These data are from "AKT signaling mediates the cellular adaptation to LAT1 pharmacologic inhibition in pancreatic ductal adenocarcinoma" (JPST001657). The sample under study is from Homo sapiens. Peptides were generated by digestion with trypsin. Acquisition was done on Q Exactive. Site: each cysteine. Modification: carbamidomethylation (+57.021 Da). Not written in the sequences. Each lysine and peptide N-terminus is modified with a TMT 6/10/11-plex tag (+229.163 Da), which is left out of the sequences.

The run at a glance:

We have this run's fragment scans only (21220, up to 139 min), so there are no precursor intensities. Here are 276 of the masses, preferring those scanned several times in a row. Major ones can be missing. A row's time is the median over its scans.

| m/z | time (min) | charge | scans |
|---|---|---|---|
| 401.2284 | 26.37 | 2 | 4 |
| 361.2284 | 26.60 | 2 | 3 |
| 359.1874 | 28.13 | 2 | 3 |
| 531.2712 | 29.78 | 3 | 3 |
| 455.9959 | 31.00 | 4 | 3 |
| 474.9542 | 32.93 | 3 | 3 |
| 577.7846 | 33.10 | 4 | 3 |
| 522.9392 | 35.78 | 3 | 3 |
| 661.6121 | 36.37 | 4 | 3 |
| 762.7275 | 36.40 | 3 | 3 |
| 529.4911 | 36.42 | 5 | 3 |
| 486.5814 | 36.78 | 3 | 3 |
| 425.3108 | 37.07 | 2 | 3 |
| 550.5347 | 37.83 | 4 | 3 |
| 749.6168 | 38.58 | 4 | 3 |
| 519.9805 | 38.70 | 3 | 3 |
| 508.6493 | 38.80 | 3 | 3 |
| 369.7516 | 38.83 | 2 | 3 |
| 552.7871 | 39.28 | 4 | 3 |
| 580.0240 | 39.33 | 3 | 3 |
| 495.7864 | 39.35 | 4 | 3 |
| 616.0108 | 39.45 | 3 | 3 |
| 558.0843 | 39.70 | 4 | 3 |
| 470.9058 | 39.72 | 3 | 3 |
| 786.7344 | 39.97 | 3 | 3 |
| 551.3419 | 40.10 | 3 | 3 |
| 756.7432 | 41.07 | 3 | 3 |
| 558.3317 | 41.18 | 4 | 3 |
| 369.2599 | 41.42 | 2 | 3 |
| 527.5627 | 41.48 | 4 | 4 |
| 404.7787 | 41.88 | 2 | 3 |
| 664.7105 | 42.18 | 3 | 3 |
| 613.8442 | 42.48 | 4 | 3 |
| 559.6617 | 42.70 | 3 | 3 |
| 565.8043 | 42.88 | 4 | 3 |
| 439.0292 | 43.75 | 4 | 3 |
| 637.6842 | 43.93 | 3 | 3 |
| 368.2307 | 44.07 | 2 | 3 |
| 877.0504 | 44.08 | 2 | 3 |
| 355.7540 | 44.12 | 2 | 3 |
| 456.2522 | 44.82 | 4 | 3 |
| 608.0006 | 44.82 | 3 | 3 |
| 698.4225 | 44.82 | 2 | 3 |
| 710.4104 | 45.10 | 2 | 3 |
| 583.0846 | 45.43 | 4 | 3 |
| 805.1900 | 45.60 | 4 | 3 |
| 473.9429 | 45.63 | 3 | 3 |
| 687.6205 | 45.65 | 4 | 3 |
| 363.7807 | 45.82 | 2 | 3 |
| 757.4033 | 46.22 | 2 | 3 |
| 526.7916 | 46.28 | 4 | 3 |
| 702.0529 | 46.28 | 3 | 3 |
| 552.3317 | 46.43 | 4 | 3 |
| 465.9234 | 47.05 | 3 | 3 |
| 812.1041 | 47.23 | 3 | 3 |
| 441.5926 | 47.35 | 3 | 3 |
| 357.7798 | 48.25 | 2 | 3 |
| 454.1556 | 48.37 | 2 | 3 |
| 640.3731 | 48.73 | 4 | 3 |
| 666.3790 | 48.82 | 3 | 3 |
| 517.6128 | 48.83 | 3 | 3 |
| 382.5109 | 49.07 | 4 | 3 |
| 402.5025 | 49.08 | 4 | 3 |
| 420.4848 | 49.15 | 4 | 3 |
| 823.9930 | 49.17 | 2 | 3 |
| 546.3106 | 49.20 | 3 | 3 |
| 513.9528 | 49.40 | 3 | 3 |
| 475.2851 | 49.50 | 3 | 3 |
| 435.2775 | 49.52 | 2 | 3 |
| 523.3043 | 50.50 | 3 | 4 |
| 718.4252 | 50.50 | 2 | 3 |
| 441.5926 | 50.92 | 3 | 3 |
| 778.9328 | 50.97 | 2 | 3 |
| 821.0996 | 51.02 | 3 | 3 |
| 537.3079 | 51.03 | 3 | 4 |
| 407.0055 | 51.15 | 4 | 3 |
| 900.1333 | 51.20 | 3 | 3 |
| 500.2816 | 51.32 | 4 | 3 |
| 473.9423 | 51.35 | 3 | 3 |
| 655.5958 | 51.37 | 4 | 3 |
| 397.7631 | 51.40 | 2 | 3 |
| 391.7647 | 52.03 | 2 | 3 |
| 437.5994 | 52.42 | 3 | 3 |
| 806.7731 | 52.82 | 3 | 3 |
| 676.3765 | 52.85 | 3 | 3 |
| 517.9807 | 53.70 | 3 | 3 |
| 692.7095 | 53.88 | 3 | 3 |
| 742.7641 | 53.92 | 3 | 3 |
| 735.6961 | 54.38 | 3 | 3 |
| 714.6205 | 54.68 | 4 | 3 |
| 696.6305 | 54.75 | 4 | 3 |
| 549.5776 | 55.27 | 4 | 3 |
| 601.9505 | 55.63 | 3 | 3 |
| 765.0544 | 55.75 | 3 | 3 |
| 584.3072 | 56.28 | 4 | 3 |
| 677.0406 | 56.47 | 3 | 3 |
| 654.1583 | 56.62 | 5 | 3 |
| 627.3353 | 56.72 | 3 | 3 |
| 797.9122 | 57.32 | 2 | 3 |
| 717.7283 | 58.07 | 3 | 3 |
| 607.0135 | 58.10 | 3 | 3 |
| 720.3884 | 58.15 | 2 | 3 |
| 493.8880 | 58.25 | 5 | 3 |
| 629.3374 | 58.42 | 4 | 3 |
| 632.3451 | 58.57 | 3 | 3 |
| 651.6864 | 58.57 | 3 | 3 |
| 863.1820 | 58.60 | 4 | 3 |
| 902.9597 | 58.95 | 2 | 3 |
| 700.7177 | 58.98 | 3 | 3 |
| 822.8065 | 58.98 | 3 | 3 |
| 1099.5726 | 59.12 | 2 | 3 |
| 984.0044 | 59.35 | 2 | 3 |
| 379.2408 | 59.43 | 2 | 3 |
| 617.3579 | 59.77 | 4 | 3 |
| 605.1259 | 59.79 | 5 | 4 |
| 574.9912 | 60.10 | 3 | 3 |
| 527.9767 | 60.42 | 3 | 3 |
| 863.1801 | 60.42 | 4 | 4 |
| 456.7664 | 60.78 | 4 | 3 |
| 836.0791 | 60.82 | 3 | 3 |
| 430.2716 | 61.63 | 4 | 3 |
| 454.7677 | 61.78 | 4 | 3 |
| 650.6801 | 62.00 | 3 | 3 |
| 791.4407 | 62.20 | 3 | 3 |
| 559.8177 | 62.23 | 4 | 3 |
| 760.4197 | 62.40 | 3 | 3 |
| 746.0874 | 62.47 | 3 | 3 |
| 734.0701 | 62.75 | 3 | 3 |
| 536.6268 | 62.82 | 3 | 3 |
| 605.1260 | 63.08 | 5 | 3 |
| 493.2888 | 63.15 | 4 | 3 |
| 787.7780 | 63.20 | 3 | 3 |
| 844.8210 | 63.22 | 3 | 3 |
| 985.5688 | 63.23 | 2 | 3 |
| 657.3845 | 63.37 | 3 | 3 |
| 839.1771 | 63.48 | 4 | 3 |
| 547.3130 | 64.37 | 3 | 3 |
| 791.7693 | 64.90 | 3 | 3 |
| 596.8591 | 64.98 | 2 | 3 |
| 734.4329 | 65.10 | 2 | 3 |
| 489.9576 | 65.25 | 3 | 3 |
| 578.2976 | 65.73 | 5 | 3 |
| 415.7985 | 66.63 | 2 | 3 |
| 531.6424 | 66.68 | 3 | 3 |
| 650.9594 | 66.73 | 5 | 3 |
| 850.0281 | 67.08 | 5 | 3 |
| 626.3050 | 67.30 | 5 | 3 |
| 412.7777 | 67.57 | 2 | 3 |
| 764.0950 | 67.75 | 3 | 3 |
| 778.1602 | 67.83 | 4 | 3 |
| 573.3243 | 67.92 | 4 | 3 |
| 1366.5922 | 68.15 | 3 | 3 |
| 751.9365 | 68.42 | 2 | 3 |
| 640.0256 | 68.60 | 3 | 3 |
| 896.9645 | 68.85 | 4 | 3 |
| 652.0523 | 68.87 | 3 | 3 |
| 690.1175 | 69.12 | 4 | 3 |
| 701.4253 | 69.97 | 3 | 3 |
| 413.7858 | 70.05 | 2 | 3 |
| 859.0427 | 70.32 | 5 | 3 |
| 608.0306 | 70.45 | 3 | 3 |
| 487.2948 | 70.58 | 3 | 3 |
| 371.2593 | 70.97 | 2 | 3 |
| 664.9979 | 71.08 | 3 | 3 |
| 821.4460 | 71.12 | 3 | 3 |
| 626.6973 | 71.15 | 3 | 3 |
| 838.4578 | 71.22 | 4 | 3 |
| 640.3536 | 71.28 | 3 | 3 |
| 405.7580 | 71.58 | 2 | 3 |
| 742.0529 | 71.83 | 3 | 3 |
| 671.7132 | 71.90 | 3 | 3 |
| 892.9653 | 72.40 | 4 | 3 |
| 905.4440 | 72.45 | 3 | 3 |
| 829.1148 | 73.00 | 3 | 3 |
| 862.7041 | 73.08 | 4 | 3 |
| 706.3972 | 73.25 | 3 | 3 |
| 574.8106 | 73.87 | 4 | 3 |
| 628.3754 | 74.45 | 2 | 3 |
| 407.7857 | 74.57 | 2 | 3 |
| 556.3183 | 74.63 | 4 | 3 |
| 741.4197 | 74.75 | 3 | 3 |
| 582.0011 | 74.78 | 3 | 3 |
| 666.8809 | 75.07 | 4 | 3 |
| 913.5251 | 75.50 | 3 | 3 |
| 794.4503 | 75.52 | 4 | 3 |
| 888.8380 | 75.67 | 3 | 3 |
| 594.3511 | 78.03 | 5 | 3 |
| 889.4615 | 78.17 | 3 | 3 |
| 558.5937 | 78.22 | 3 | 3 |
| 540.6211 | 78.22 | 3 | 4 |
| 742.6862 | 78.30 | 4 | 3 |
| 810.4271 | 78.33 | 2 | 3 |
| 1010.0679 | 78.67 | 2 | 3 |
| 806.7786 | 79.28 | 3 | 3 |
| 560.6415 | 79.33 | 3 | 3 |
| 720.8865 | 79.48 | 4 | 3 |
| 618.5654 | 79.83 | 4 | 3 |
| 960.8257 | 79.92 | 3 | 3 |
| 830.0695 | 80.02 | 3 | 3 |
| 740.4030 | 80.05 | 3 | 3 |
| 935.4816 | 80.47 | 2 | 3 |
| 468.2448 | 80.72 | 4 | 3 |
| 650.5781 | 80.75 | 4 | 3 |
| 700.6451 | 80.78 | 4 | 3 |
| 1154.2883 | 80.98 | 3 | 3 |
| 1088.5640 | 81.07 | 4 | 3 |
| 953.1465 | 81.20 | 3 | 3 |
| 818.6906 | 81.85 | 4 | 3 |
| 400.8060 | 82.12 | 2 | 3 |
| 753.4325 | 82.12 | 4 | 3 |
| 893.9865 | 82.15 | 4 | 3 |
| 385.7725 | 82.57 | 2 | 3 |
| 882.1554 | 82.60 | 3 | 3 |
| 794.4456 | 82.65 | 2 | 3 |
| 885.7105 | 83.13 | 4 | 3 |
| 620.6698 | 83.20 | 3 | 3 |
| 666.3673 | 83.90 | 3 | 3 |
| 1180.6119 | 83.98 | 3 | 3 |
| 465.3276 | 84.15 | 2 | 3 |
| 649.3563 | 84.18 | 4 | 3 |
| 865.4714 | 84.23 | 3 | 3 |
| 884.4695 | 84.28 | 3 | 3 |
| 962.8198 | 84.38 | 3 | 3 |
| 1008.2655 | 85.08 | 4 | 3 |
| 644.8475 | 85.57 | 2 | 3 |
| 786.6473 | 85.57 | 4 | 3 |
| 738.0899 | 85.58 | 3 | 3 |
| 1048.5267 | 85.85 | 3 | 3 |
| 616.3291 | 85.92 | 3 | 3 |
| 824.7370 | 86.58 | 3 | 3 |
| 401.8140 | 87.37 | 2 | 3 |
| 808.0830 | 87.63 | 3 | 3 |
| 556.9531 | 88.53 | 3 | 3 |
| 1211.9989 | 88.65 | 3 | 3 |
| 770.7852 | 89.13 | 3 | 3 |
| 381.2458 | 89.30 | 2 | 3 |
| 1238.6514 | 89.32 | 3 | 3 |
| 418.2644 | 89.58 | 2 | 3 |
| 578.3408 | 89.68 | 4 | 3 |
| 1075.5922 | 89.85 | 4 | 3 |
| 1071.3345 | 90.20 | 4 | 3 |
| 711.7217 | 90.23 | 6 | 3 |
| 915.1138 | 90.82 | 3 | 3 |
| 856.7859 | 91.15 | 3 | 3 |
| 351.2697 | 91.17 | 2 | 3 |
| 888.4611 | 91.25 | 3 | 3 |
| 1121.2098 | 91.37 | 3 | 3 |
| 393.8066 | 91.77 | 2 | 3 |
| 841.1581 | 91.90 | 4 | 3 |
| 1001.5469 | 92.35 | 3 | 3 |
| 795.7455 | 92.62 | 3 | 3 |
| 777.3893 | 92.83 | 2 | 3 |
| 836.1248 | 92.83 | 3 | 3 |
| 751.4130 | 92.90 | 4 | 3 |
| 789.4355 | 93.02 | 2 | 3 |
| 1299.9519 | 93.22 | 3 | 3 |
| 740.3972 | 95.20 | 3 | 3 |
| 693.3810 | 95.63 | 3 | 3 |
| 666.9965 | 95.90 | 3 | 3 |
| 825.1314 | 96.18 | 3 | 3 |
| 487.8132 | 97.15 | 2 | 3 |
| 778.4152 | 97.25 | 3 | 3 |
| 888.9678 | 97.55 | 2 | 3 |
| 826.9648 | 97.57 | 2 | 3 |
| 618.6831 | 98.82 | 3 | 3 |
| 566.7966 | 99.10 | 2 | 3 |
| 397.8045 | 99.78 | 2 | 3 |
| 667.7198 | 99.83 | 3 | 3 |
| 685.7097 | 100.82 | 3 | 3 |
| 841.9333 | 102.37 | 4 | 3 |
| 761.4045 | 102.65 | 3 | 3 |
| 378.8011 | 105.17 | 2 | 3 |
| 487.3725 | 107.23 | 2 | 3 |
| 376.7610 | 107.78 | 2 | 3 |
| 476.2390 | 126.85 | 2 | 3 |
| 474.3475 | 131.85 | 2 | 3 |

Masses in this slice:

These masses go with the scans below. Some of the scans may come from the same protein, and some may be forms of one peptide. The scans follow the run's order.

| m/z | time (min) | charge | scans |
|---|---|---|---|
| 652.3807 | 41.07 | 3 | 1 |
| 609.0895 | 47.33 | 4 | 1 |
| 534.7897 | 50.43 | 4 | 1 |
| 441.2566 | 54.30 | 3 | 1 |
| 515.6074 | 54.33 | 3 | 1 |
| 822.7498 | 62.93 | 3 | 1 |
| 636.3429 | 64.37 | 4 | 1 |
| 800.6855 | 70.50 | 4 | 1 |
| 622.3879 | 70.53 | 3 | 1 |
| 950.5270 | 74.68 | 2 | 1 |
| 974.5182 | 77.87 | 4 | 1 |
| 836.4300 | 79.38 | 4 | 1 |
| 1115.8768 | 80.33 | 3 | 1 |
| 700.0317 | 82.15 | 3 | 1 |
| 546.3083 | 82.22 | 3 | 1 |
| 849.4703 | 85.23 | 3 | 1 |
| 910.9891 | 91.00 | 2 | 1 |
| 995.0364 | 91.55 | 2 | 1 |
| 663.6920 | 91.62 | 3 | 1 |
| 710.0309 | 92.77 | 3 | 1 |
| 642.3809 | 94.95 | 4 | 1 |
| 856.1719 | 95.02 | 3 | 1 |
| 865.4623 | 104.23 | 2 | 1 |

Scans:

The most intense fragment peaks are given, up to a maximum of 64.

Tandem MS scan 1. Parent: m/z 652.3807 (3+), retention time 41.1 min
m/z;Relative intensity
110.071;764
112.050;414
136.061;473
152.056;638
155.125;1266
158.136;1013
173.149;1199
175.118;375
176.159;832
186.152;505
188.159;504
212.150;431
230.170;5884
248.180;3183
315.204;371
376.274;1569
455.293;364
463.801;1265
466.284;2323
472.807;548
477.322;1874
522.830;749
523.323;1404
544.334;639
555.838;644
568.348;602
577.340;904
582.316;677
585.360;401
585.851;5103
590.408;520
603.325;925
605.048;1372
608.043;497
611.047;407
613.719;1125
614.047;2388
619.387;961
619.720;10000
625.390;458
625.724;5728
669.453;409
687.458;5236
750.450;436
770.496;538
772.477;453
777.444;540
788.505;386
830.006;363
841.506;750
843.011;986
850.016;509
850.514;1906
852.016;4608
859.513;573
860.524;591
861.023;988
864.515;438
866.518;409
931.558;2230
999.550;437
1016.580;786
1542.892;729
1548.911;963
Peptide call: TKQDRT(+79.97)PLTK
Assignment confidence: 99%
Other contenders: -
Protein: AP-3 complex subunit beta-1 (AP3B1, O00203)
Annotation:
y1: 376.27
y2: 477.32
y3: 590.41
y4: 687.46
b4: 931.56
b4^2+: 466.28
b5^2+: 544.33
y4-H2O: 669.45
y5-H3PO4: 770.50
y6-H3PO4^2+: 463.80
b6-H3PO4^2+: 585.85
parent-H3PO4^3+: 619.72
cleaved tag: 230.17

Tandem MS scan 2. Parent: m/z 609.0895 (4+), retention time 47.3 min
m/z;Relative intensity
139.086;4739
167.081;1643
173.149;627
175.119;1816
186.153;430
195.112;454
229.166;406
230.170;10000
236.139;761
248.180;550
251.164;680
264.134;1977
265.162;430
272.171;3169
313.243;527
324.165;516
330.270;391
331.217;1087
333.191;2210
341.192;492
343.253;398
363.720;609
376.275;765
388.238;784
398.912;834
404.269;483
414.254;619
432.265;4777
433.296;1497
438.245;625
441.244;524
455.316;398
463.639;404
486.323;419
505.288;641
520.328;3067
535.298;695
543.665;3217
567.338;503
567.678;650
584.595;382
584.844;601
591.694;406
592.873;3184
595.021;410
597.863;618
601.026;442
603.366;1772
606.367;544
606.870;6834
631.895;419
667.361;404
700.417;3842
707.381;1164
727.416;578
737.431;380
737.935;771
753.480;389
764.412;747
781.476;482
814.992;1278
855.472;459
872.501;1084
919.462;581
Peptide call: LKTEKEPDATPPS(+79.97)PR
Assignment confidence: 95%
Other contenders: -
Protein: DNA excision repair protein ERCC-5 (ERCC5, P28715)
Annotation:
y1: 175.12
y2: 272.17
b1: 343.25
b8^2+: 814.99
b8^3+: 543.67
b9^3+: 567.34
b10^3+: 601.03
y3-H3PO4: 341.19
y4-H3PO4: 438.25
y5-H3PO4: 535.30
y7-H3PO4: 707.38
y9-H3PO4: 919.46
parent-H3PO4^4+: 584.60
cleaved tag: 230.17
parent-H3PO4^4+ 13C: 584.84

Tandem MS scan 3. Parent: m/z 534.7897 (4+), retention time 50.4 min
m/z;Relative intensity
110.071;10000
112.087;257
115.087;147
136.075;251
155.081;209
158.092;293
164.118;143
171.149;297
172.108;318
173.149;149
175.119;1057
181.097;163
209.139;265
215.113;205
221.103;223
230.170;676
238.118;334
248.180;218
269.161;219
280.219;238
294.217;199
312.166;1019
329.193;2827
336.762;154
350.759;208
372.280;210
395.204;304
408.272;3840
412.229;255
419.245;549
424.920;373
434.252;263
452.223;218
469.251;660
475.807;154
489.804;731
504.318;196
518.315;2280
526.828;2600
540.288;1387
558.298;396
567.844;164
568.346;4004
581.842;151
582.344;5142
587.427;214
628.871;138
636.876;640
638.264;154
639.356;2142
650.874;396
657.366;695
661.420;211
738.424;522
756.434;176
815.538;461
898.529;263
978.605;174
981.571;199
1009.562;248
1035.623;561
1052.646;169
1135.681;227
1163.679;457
Peptide call: KLDYGQHVVAGT(+79.97)PGR
Assignment confidence: 99%
Other contenders: -
Protein: Eukaryotic initiation factor 4A-III (EIF4A3, P38919)
Annotation:
y1: 175.12
y3: 329.19
y6: 638.26
b1: 587.43
b1^2+: 294.22
b2^2+: 350.76
b3: 815.54
b3^2+: 408.27
b4: 978.61
b4^2+: 489.80
b5: 1035.62
b5^2+: 518.32
b6: 1163.68
b6^2+: 582.34
b7^2+: 650.87
b7^3+: 434.25
y1-NH3: 158.09
y2-NH3: 215.11
y3-NH3: 312.17
y4-H3PO4: 412.23
y5-H3PO4: 469.25
y6-H3PO4: 540.29
y7-H3PO4: 639.36
y8-H3PO4: 738.42
a6: 1135.68
int. PG: 155.08
immonium H: 110.07
immonium R-NH3: 112.09
immonium Y: 136.08
cleaved tag: 230.17

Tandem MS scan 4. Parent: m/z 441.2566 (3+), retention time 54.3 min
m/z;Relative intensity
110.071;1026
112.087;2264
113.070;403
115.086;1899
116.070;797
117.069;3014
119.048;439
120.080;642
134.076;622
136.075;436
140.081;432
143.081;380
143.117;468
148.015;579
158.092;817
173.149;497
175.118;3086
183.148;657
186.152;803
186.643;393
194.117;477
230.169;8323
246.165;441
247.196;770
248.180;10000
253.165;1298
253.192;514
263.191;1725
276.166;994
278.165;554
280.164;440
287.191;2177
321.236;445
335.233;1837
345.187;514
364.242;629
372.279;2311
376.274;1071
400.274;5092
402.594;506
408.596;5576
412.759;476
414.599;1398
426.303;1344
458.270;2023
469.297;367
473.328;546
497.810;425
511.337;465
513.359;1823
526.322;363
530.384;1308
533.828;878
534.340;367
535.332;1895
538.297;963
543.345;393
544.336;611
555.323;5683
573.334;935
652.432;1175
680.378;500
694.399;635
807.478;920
Peptide call: GILRPLS(+79.97)TR
Assignment confidence: 85%
Other contenders: GILRPLST(+79.97)R (prob. 10%)
The fragments leave the site open.
Protein: Nucleolar complex protein 2 homolog (NOC2L, Q9Y3T9)
Annotation, taking the likeliest candidate:
y1: 175.12
y2: 276.17
b1: 287.19
b2: 400.27
b3: 513.36
b4^2+: 335.23
y1-NH3: 158.09
y3-H3PO4: 345.19
y4-H3PO4: 458.27
y5-H3PO4: 555.32
y5-H3PO4^2+: 278.17
y7-H3PO4^2+: 412.76
y8-H3PO4^2+: 469.30
b4-NH3: 652.43
a2: 372.28
parent-H3PO4^3+: 408.60
immonium R-NH3: 112.09
cleaved tag: 230.17

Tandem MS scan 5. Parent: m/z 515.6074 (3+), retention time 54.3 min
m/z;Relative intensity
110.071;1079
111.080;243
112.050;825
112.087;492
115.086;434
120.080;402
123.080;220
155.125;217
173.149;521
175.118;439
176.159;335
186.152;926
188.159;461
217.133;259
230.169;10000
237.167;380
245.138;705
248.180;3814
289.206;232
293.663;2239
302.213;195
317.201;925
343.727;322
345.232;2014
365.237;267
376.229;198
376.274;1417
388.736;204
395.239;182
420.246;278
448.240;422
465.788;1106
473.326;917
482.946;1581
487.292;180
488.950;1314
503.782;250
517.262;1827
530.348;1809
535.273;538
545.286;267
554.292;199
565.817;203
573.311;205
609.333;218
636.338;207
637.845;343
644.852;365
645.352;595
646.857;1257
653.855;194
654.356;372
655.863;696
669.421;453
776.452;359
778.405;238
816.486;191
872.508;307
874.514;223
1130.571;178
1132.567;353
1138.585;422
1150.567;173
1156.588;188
Peptide call: SMS(+79.97)PFRGPK
Assignment confidence: 99%
Other contenders: -
Protein: Membrane-associated tyrosine- and threonine-specific cdc2-inhibitory kinase (PKMYT1, Q99640)
Annotation:
y1: 376.27
y2: 473.33
y2^2+: 237.17
y3: 530.35
y4^2+: 343.73
y6^2+: 465.79
b1: 317.20
b2: 448.24
y4-NH3: 669.42
y5-NH3: 816.49
y8-H3PO4^2+: 565.82
b3-H3PO4: 517.26
a1: 289.21
a2: 420.25
parent-H3PO4^3+: 482.95
immonium R-NH3: 112.09
immonium F: 120.08
cleaved tag: 230.17

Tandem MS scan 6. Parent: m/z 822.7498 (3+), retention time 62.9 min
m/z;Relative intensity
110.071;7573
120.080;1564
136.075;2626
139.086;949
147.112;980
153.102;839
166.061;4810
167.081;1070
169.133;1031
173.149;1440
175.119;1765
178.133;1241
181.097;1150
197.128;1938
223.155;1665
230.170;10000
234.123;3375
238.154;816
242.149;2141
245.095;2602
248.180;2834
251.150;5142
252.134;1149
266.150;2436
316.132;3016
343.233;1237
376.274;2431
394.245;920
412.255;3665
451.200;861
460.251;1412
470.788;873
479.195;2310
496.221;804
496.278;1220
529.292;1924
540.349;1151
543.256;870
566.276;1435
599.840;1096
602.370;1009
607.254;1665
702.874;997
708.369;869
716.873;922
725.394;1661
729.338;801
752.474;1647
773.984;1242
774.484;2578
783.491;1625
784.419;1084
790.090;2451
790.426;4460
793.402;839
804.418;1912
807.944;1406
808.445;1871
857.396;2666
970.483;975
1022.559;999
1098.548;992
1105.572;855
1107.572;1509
Peptide call: no peptide assigned

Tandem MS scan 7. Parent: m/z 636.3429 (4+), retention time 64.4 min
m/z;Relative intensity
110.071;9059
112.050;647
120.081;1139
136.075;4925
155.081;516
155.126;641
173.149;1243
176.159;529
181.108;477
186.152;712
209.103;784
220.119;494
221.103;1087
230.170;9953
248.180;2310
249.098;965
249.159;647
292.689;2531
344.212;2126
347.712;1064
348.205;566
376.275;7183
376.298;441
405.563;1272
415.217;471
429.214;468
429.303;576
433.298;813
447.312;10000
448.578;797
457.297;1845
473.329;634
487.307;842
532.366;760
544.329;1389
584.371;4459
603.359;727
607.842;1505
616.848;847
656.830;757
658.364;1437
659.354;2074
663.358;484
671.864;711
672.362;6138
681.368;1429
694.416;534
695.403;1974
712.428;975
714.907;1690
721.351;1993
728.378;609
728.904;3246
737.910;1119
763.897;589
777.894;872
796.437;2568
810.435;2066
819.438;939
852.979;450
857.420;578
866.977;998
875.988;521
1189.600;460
Peptide call: NLSDS(+79.97)EKELYIQHAK
Assignment confidence: 99%
Other contenders: -
Protein: Transcription factor A, mitochondrial (TFAM, Q00059)
Annotation:
y1: 376.28
y2: 447.31
y3: 584.37
y3^2+: 292.69
y4: 712.43
b1: 344.21
b2: 457.30
b3: 544.33
b4: 659.35
b7^2+: 656.83
b8^2+: 721.35
b9^2+: 777.89
y4-H2O: 694.42
y4-NH3: 695.40
y4-NH3^2+: 348.21
b5-H3PO4: 728.38
b6-H3PO4: 857.42
b7-H3PO4^2+: 607.84
b8-H3PO4^2+: 672.36
b9-H3PO4^2+: 728.90
b10-H3PO4^2+: 810.44
b11-H3PO4^2+: 866.98
a2: 429.30
int. HA-CO: 181.11
int. HA: 209.10
int. EK: 487.31
immonium H: 110.07
immonium Y: 136.08
cleaved tag: 230.17

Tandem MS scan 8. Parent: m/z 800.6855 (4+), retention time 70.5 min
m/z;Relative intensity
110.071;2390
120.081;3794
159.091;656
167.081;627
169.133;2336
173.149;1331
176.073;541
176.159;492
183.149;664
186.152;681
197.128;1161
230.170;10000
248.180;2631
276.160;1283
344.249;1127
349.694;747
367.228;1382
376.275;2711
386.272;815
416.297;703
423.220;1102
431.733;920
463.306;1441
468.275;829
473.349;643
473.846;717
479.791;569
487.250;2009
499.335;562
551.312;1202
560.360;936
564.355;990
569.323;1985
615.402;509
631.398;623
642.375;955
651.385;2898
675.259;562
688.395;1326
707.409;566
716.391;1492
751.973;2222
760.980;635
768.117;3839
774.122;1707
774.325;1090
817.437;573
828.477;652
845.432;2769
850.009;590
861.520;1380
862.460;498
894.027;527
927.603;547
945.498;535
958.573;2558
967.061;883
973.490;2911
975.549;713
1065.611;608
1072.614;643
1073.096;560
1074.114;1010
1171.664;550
Peptide call: HTTFEQPVFSVSKQS(+79.97)PPISTSK
Assignment confidence: 70%
Other contenders: HTTFEQPVFSVS(+79.97)KQSPPISTSK (prob. 15%); another sequence or form (prob. 15%)
The fragments leave the site open.
Protein: Dual specificity protein kinase TTK (TTK, P33981)
Annotation, taking the likeliest candidate:
y1: 376.28
y2: 463.31
y3: 564.36
y4: 651.39
y6: 861.52
y7: 958.57
y7^2+: 479.79
b1: 367.23
b2: 468.28
b3: 569.32
b4: 716.39
b5: 845.43
b5^2+: 423.22
b6: 973.49
b6^2+: 487.25
y12-H3PO4^2+: 850.01
y14-H3PO4^2+: 967.06
b3-H2O: 551.31
b3-H2O^2+: 276.16
b4-H2O^2+: 349.69
a4: 688.40
a5: 817.44
a6: 945.50
int. PV-CO: 169.13
int. PV: 197.13
int. SVSK: 631.40
immonium H: 110.07
immonium F: 120.08
cleaved tag: 230.17

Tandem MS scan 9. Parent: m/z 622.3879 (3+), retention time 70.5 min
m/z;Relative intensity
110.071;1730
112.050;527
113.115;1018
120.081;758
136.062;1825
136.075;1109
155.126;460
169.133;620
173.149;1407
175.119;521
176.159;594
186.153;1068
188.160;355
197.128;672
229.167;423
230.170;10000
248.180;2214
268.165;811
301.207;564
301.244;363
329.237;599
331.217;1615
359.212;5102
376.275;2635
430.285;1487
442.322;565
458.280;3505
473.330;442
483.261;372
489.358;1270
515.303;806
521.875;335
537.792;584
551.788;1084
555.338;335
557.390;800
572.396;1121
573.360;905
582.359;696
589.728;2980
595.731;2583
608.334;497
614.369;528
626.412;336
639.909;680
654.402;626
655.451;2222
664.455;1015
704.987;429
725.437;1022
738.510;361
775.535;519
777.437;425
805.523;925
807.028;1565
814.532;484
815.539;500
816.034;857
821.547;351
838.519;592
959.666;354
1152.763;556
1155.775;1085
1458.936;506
Peptide call: EVPVAIKT(+79.97)LK
Assignment confidence: 99%
Other contenders: -
Protein: Ephrin type-A receptor 2 (EPHA2, P29317)
Annotation:
y1: 376.28
y2: 489.36
b1: 359.21
b2: 458.28
b3: 555.34
b4: 654.40
b5: 725.44
b6: 838.52
y3-H3PO4: 572.40
y5-H3PO4^2+: 521.88
y6-H3PO4^2+: 557.39
y8-H3PO4^2+: 655.45
y9-H3PO4^2+: 704.99
b8-H3PO4^2+: 639.91
a1: 331.22
a2: 430.29
parent-H3PO4^3+: 589.73
int. PVA: 268.17
int. PVAIK: 738.51
cleaved tag: 230.17

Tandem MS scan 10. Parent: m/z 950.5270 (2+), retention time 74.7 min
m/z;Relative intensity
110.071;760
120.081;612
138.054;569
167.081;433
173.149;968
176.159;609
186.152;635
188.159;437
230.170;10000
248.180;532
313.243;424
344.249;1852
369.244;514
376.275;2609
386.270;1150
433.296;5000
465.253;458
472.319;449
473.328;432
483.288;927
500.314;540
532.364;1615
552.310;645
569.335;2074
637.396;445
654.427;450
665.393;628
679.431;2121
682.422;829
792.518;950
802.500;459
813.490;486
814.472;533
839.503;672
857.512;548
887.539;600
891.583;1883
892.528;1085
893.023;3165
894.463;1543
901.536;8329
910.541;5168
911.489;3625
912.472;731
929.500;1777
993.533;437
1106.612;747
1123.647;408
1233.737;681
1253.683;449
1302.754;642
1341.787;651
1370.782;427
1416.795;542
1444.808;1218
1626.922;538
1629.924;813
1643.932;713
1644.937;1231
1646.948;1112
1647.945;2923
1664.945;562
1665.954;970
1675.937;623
Peptide call: RNS(+79.97)LGGDVLFVGK
Assignment confidence: 99%
Other contenders: -
Protein: 5'-3' exoribonuclease 2 (XRN2, Q9H0D6)
Annotation:
y1: 376.28
y2: 433.30
y3: 532.36
y4: 679.43
y5: 792.52
y6: 891.58
y10: 1233.74
b1: 386.27
b2: 500.31
y11-H3PO4: 1302.75
y12-H3PO4: 1416.80
b2-NH3: 483.29
b3-H3PO4: 569.34
b4-H3PO4: 682.42
b7-H3PO4: 911.49
b9-H3PO4: 1123.65
a2: 472.32
parent-H3PO4^2+: 901.54
immonium F: 120.08
cleaved tag: 230.17

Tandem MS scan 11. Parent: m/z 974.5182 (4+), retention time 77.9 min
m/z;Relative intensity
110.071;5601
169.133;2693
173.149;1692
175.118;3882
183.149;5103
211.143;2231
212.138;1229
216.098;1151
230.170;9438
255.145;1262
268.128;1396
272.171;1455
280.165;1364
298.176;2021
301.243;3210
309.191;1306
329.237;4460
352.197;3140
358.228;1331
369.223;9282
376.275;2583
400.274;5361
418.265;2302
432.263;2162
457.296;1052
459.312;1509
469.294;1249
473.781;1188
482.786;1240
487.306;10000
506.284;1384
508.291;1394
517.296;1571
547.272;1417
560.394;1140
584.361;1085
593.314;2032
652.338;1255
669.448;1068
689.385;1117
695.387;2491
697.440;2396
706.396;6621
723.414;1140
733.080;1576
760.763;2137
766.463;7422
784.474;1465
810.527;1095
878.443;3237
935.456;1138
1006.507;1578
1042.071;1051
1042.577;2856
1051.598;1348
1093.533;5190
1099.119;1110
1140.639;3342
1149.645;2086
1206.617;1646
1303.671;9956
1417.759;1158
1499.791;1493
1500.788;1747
Peptide call: no peptide assigned

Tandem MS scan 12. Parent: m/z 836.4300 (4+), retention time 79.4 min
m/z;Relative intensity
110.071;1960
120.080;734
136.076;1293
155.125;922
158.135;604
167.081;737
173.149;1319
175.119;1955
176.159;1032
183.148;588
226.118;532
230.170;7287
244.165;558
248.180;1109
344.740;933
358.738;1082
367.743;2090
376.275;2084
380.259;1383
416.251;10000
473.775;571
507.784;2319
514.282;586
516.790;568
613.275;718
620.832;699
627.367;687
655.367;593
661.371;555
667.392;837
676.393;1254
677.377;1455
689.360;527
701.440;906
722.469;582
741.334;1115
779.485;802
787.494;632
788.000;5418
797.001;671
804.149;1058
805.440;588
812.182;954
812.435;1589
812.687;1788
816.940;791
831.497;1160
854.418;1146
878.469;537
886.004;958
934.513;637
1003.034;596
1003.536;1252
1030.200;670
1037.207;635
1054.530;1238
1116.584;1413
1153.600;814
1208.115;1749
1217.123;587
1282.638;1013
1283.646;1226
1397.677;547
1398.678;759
Peptide call: KEN(+0.98)NS(+79.97)PEHLKDEVSIIQSMGYR
Assignment confidence: 90%
Other contenders: -
Protein: Breast cancer type 1 susceptibility protein (BRCA1, P38398)
Annotation:
y1: 175.12
y5: 613.28
y6: 741.33
y7: 854.42
y9: 1054.53
y10: 1153.60
y11: 1282.64
y12: 1397.68
y14^2+: 934.51
y15^2+: 1003.03
b2^2+: 358.74
b3: 831.50
b3^2+: 416.25
b5-H3PO4^2+: 507.78
b7-H3PO4^2+: 620.83
b8-H3PO4^2+: 689.36
immonium H: 110.07
immonium Y: 136.08
cleaved tag: 230.17
y15^2+ 13C: 1003.54
y11 13C: 1283.65
y12 13C: 1398.68

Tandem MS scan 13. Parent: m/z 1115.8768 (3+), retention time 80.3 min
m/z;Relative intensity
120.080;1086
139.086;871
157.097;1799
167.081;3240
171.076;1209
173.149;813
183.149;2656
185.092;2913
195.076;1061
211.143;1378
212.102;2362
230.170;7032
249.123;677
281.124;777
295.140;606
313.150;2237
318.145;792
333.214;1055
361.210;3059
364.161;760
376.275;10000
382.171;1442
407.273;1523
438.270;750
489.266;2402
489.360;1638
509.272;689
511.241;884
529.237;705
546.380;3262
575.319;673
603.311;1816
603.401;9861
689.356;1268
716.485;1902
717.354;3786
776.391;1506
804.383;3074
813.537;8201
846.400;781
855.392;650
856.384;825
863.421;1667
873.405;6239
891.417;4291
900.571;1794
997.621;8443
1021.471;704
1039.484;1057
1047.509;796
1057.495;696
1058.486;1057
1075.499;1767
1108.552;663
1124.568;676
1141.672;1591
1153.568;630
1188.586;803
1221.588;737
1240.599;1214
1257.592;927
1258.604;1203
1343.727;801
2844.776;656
Peptide call: MQNNSSPSIS(+79.97)PNTSFTSDGSPSPLGGIK
Assignment confidence: 65%
Other contenders: MQNNSSPSISPNTS(+79.97)FTSDGSPSPLGGIK (prob. 15%); MQNNSSPSISPNT(+79.97)SFTSDGSPSPLGGIK (prob. 10%); MQNNSSPSISPNTSFT(+79.97)SDGSPSPLGGIK (prob. 5%)
The fragments leave the site open.
Protein: 5'-3' exoribonuclease 2 (XRN2, Q9H0D6)
Annotation, taking the likeliest candidate:
y1: 376.28
y2: 489.36
y3: 546.38
y4: 603.40
y5: 716.49
y6: 813.54
y6^2+: 407.27
y7: 900.57
y8: 997.62
y10: 1141.67
y12: 1343.73
b1: 361.21
b2: 489.27
b3: 603.31
b4: 717.35
b5: 804.38
b6: 891.42
b8: 1075.50
b9: 1188.59
b6-H2O: 873.41
b8-H2O: 1057.50
a1: 333.21
a3: 575.32
a4: 689.36
a5: 776.39
a6: 863.42
a8: 1047.51
int. SP-CO: 157.10
int. SP-H2O: 167.08
int. PL-CO: 183.15
int. SP: 185.09
int. PL: 211.14
int. PN: 212.10
int. FT: 249.12
int. PNT-H2O: 295.14
int. PNT: 313.15
int. PLGGI: 438.27
int. PSPLGG: 509.27
immonium F: 120.08
cleaved tag: 230.17

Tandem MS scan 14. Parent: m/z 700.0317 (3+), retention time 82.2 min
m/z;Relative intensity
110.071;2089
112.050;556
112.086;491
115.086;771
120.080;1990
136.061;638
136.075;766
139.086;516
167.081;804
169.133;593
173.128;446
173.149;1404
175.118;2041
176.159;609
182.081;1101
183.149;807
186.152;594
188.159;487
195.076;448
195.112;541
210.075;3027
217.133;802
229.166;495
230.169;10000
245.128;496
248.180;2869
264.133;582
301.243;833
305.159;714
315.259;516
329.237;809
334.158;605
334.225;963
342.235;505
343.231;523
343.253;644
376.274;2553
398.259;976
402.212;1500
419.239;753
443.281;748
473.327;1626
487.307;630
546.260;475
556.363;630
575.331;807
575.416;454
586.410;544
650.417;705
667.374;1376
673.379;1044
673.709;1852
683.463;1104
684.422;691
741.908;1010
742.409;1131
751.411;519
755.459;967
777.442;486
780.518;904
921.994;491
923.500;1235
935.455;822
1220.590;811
Peptide call: VS(+79.97)IRLPSTSGSEGVPFR
Assignment confidence: 85%
Other contenders: VSIRLPST(+79.97)SGSEGVPFR (prob. 5%); VSIRLPS(+79.97)TSGSEGVPFR (prob. 5%)
The fragments leave the site open.
Protein: Ephrin type-A receptor 2 (EPHA2, P29317)
Annotation, taking the likeliest candidate:
y1: 175.12
y3: 419.24
y5: 575.33
y9: 935.46
y12: 1220.59
b1: 329.24
y2-NH3: 305.16
y3-NH3: 402.21
b2-H3PO4: 398.26
b4-H3PO4^2+: 334.23
b13-H3PO4^2+: 741.91
a1: 301.24
parent-H3PO4^3+: 667.37
immonium R-NH3: 112.09
immonium F: 120.08
cleaved tag: 230.17
b13-H3PO4^2+ 13C: 742.41

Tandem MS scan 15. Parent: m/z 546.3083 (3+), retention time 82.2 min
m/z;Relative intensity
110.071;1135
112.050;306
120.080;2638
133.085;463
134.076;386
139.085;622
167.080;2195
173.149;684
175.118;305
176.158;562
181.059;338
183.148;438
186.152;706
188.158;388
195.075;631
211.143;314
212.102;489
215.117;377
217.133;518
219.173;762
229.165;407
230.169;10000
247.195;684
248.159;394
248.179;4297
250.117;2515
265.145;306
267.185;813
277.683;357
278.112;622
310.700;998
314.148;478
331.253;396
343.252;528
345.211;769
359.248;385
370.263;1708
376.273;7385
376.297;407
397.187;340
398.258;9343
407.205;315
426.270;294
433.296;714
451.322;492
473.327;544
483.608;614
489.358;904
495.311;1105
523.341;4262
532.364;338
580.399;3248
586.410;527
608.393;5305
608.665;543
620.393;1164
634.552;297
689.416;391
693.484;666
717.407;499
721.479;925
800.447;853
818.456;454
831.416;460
Peptide call: PAPLLES(+79.97)PFK
Assignment confidence: 99%
Other contenders: -
Protein: AP-3 complex subunit beta-1 (AP3B1, O00203)
Annotation:
y1: 376.27
y2: 523.34
y3: 620.39
y3^2+: 310.70
b2: 398.26
b3: 495.31
b4: 608.39
b5: 721.48
y1-NH3: 359.25
y4-H3PO4: 689.42
y4-H3PO4^2+: 345.21
y5-H3PO4: 818.46
a2: 370.26
a4: 580.40
a5: 693.48
int. PL-CO: 183.15
int. PL: 211.14
immonium F: 120.08
cleaved tag: 230.17

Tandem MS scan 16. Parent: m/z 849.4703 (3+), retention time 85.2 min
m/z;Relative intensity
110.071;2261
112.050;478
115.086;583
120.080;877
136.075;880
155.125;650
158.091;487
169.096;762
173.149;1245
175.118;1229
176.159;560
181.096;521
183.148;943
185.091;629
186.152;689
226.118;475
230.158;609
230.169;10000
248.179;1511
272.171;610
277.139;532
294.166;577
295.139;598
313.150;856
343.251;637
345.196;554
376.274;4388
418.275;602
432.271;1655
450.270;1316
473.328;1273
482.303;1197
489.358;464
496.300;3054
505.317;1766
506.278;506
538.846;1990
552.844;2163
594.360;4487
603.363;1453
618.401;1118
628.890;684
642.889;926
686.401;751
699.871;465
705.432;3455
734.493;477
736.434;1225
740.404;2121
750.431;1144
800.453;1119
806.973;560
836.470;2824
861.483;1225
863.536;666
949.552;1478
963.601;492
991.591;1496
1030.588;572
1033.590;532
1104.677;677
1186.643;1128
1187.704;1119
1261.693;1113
Peptide call: FKEQLT(+79.97)PSQIMSLEK
Assignment confidence: 99%
Other contenders: -
Protein: Transcription factor A, mitochondrial (TFAM, Q00059)
Annotation:
y1: 376.27
y2: 505.32
y3: 618.40
y4: 705.43
y5: 836.47
y6: 949.55
y9: 1261.69
b2: 734.49
b3: 863.54
b3^2+: 432.27
b4: 991.59
b4^2+: 496.30
b5: 1104.68
b5^2+: 552.84
b6-H3PO4: 1187.70
b6-H3PO4^2+: 594.36
b7-H3PO4^2+: 642.89
b8-H3PO4^2+: 686.40
b9-H3PO4^2+: 750.43
b10-H3PO4^2+: 806.97
a4: 963.60
int. PS: 185.09
int. PSQ-H2O: 295.14
int. PSQ: 313.15
immonium F: 120.08
cleaved tag: 230.17

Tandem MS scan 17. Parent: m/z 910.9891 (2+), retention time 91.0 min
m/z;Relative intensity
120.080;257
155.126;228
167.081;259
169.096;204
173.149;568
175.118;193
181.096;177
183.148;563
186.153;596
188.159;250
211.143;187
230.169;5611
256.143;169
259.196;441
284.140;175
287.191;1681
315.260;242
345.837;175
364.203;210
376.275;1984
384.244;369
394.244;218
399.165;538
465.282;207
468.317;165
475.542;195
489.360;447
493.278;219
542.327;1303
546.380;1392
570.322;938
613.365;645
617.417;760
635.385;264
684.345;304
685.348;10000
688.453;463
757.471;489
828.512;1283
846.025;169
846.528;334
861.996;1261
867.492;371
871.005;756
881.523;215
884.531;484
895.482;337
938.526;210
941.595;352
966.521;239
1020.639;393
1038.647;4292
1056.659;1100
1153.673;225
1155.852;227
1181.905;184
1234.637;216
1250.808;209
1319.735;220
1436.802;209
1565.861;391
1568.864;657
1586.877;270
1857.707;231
Peptide call: GPWDPLAS(+79.97)AAGLK
Assignment confidence: 99%
Other contenders: -
Protein: DnaJ homolog subfamily B member 6 (DNAJB6, O75190)
Annotation:
y1: 376.28
y2: 489.36
y3: 546.38
y4: 617.42
y5: 688.45
b1: 287.19
b2: 384.24
b3: 570.32
b4: 685.35
b6: 895.48
b7: 966.52
y6-H3PO4: 757.47
y7-H3PO4: 828.51
y8-H3PO4: 941.60
y9-H3PO4: 1038.65
y10-H3PO4: 1153.67
y12-H3PO4: 1436.80
b11-H3PO4: 1234.64
a1: 259.20
a3: 542.33
a6: 867.49
a7: 938.53
parent-H3PO4^2+: 862.00
int. PL-CO: 183.15
int. PL: 211.14
int. PW-CO: 256.14
int. PW: 284.14
int. PWD: 399.17
cleaved tag: 230.17

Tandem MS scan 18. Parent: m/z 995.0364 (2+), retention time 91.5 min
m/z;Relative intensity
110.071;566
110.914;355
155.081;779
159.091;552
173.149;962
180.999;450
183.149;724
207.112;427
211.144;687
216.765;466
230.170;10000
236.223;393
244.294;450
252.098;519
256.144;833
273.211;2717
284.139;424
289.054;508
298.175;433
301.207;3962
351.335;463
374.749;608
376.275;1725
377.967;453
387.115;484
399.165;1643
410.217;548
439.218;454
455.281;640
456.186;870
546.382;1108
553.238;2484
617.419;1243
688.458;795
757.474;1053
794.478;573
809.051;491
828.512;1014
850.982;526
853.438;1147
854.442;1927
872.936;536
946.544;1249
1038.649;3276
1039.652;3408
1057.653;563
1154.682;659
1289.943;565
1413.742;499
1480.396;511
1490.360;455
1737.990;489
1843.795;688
Relative to scan 17, the neutral mass is about 168.09 Da heavier. Shared peaks include that scan's y1, y3, y4 and y5. Moved by the same mass: scan 17's b1 to 455.28 (b3 here), b4 to 853.44 (b6 here).
Peptide call: APGPWDPLAS(+79.97)AAGLK
Assignment confidence: 99%
Other contenders: -
Protein: DnaJ homolog subfamily B member 6 (DNAJB6, O75190)
Annotation:
y1: 376.28
y3: 546.38
y4: 617.42
y5: 688.46
b1: 301.21
b3: 455.28
b6: 853.44
y6-H3PO4: 757.47
y7-H3PO4: 828.51
y9-H3PO4: 1038.65
a1: 273.21
int. PWD: 399.17
int. GPWD: 456.19
int. PGPWD: 553.24
immonium W: 159.09
cleaved tag: 230.17
y9-H3PO4 13C: 1039.65

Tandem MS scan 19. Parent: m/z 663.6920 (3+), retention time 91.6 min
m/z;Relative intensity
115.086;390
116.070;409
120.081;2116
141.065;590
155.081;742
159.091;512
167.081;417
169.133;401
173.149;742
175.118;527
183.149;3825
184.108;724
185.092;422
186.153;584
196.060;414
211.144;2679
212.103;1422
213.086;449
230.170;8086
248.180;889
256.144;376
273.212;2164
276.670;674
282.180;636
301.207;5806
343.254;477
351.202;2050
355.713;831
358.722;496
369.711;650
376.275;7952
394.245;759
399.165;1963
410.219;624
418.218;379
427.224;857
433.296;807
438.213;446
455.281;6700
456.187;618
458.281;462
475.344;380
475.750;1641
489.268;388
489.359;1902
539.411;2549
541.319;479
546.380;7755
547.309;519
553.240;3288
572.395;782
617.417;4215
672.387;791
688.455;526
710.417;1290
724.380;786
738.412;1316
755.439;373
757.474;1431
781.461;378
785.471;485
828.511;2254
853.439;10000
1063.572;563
Same neutral mass as scan 18, in a different charge state and at about the same time. Recurring here: that scan's b1, b3, b6, y1, y3, y4 and y5.
Peptide call: APGPWDPLAS(+79.97)AAGLK
Assignment confidence: 99%
Other contenders: -
Protein: DnaJ homolog subfamily B member 6 (DNAJB6, O75190)
Annotation:
y1: 376.28
y2: 489.36
y3: 546.38
y4: 617.42
y5: 688.46
b1: 301.21
b3: 455.28
b5: 738.41
b6: 853.44
b8: 1063.57
y6-H3PO4: 757.47
y7-H3PO4: 828.51
a1: 273.21
a5: 710.42
int. PG: 155.08
int. PL-CO: 183.15
int. DP-CO: 185.09
int. PL: 211.14
int. DP: 213.09
int. PLA: 282.18
int. PWD: 399.17
int. PGPW: 438.21
int. GPWD: 456.19
int. PGPWD: 553.24
immonium W: 159.09
cleaved tag: 230.17

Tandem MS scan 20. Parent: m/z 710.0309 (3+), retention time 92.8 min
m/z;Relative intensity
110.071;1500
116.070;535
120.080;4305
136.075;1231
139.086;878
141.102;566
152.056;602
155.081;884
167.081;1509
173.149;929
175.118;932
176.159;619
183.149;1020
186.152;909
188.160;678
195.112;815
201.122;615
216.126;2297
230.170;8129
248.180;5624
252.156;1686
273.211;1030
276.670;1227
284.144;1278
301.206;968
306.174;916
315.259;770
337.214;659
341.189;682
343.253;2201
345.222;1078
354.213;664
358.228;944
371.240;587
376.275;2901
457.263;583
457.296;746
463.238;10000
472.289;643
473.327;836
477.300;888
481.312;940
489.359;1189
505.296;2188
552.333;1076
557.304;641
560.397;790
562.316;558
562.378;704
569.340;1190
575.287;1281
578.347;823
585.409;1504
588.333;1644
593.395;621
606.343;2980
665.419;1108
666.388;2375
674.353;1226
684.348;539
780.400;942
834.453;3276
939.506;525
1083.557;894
Peptide call: AGFTIDLGSGFS(+79.97)PPTPVR
Assignment confidence: 95%
Other contenders: -
Protein: Armadillo repeat-containing X-linked protein 2 (ARMCX2, Q7L311)
Annotation:
y1: 175.12
y3: 371.24
y4: 472.29
y5: 569.34
y6: 666.39
b1: 301.21
b2: 358.23
b3: 505.30
b4: 606.34
b6: 834.45
y3-NH3: 354.21
y9-H3PO4: 939.51
y11-H3PO4: 1083.56
b4-H2O: 588.33
a1: 273.21
a3: 477.30
a4: 578.35
immonium F: 120.08
cleaved tag: 230.17

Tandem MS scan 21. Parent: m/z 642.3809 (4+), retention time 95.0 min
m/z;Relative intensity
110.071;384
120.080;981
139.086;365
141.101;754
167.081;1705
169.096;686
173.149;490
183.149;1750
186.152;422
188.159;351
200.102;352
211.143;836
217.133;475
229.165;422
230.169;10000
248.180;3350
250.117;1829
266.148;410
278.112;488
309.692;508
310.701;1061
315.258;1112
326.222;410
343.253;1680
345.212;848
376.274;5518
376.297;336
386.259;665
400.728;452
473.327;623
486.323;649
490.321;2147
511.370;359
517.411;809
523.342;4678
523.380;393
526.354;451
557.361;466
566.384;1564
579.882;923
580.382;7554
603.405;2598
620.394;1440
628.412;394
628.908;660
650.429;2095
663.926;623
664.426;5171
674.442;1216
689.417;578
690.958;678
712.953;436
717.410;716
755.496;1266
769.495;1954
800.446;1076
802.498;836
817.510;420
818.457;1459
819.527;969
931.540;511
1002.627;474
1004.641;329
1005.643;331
Against scan 15, this peptide measures about 929.59 Da heavier. Shared peaks include scan 15's y1, y2, y3 and y3^2+.
Peptide call: IFLAQKPAPLLES(+79.97)PFK
Assignment confidence: 99%
Other contenders: -
Protein: AP-3 complex subunit beta-1 (AP3B1, O00203)
Annotation:
y1: 376.27
y2: 523.34
y3: 620.39
y3^2+: 310.70
b1: 343.25
b2: 490.32
b3: 603.41
b4: 674.44
b5: 802.50
b6^2+: 580.38
b7^2+: 628.91
b8^2+: 664.43
b9^2+: 712.95
b10^2+: 769.50
y4-H3PO4: 689.42
y4-H3PO4^2+: 345.21
y5-H3PO4: 818.46
y6-H3PO4: 931.54
a1: 315.26
int. PA-CO: 141.10
int. PA: 169.10
int. PL-CO: 183.15
int. AQ: 200.10
int. PL: 211.14
int. PAP: 266.15
int. QK: 486.32
int. KPA: 526.35
int. AQK: 557.36
immonium F: 120.08
cleaved tag: 230.17

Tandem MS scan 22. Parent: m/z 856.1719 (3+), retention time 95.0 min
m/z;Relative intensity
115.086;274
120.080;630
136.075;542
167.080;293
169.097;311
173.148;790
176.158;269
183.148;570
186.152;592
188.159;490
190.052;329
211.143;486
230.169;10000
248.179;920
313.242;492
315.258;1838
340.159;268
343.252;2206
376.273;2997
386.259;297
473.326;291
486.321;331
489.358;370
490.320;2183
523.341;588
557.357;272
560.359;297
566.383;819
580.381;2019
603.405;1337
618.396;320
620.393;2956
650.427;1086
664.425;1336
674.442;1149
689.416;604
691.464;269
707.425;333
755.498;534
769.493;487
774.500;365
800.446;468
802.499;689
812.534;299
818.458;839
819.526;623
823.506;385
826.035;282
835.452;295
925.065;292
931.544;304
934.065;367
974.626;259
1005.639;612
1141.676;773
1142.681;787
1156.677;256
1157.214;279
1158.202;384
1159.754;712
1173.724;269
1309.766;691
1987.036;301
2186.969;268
Same neutral mass as scan 21, in a different charge state and at about the same time. Shared peaks include scan 21's b4, b5, b6^2+, b8^2+, b10^2+, y1, y2 and y3.
Peptide call: IFLAQKPAPLLES(+79.97)PFK
Assignment confidence: 99%
Other contenders: -
Protein: AP-3 complex subunit beta-1 (AP3B1, O00203)
Annotation:
y1: 376.27
y2: 523.34
y3: 620.39
b1: 343.25
b2: 490.32
b3: 603.41
b4: 674.44
b5: 802.50
b6: 1159.75
b6^2+: 580.38
b8^2+: 664.43
b10^2+: 769.49
b11^2+: 826.04
y4-H3PO4: 689.42
y5-H3PO4: 818.46
y6-H3PO4: 931.54
y8-H3PO4: 1141.68
y10-H3PO4: 1309.77
b13-H3PO4^2+: 925.07
a1: 315.26
a5: 774.50
parent-H3PO4^3+: 823.51
int. PA: 169.10
int. PL-CO: 183.15
int. PL: 211.14
int. QK: 486.32
int. AQK: 557.36
immonium F: 120.08
cleaved tag: 230.17
y8-H3PO4 13C: 1142.68

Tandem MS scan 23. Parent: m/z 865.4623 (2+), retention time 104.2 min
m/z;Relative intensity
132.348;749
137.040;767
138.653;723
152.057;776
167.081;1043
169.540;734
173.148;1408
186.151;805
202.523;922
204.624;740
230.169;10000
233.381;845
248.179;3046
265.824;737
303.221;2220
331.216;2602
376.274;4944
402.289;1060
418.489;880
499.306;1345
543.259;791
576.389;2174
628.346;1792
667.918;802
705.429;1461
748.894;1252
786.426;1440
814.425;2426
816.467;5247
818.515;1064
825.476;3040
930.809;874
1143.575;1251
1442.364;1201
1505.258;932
Peptide call: TVS(+79.97)EWLESIK
Assignment confidence: 99%
Other contenders: -
Protein: Ephrin type-A receptor 2 (EPHA2, P29317)
Annotation:
y1: 376.27
y3: 576.39
y4: 705.43
y5: 818.52
b1: 331.22
b3-H3PO4: 499.31
b4-H3PO4: 628.35
b5-H3PO4: 814.43
b8-H3PO4: 1143.58
a1: 303.22
a2: 402.29
parent-H3PO4^2+: 816.47
cleaved tag: 230.17

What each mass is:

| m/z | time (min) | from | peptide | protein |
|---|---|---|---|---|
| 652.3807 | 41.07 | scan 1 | TKQDRT(+79.97)PLTK | AP3B1 |
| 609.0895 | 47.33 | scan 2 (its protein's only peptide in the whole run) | LKTEKEPDATPPS(+79.97)PR | ERCC5 (rests on one peptide) |
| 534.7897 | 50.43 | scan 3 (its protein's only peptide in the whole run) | KLDYGQHVVAGT(+79.97)PGR | EIF4A3 (rests on one peptide) |
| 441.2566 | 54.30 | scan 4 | GILRPLS(+79.97)TR (site uncertain) | NOC2L |
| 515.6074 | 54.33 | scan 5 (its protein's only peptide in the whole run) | SMS(+79.97)PFRGPK | PKMYT1 (rests on one peptide) |
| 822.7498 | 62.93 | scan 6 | unlabelled | - |
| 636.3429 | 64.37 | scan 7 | NLSDS(+79.97)EKELYIQHAK | TFAM |
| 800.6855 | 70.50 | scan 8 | HTTFEQPVFSVSKQS(+79.97)PPISTSK (site uncertain) | TTK |
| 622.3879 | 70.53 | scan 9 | EVPVAIKT(+79.97)LK | EPHA2 |
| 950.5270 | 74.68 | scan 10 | RNS(+79.97)LGGDVLFVGK | XRN2 |
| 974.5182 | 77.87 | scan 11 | unlabelled | - |
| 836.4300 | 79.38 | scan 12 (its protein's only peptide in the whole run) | KEN(+0.98)NS(+79.97)PEHLKDEVSIIQSMGYR | BRCA1 (rests on one peptide) |
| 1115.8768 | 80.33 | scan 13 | MQNNSSPSIS(+79.97)PNTSFTSDGSPSPLGGIK (site uncertain) | XRN2 |
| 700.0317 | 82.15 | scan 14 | VS(+79.97)IRLPSTSGSEGVPFR (site uncertain) | EPHA2 |
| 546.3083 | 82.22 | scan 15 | PAPLLES(+79.97)PFK | AP3B1 |
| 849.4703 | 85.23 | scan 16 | FKEQLT(+79.97)PSQIMSLEK | TFAM |
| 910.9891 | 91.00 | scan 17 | GPWDPLAS(+79.97)AAGLK | DNAJB6 |
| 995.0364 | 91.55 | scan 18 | APGPWDPLAS(+79.97)AAGLK | DNAJB6 |
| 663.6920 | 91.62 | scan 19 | APGPWDPLAS(+79.97)AAGLK | DNAJB6 |
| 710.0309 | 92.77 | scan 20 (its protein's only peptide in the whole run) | AGFTIDLGSGFS(+79.97)PPTPVR | ARMCX2 (rests on one peptide) |
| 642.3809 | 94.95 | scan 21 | IFLAQKPAPLLES(+79.97)PFK | AP3B1 |
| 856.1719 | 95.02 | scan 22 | IFLAQKPAPLLES(+79.97)PFK | AP3B1 |
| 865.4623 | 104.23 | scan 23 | TVS(+79.97)EWLESIK | EPHA2 |

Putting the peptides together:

- Scans 1, 15, 21 and 22: 3 peptides of AP-3 complex subunit beta-1 (AP3B1, O00203). These scans cover residues 597-612 and 805-814 of its 1094 residues.
- Scans 7 and 16: 2 peptides of Transcription factor A, mitochondrial (TFAM, Q00059). These scans cover residues 117-131 and 191-205 of its 246 residues.
- Scans 9, 14 and 23: 3 peptides of Ephrin type-A receptor 2 (EPHA2, P29317). These scans cover residues 640-649 and 891-917 of its 976 residues.
- Scans 10 and 13: 2 peptides of 5'-3' exoribonuclease 2 (XRN2, Q9H0D6). These scans cover residues 466-493 and 676-688 of its 950 residues.
- Scans 17, 18 and 19: 2 peptides of DnaJ homolog subfamily B member 6 (DNAJB6, O75190). These scans cover residues 288-302 of its 326 residues.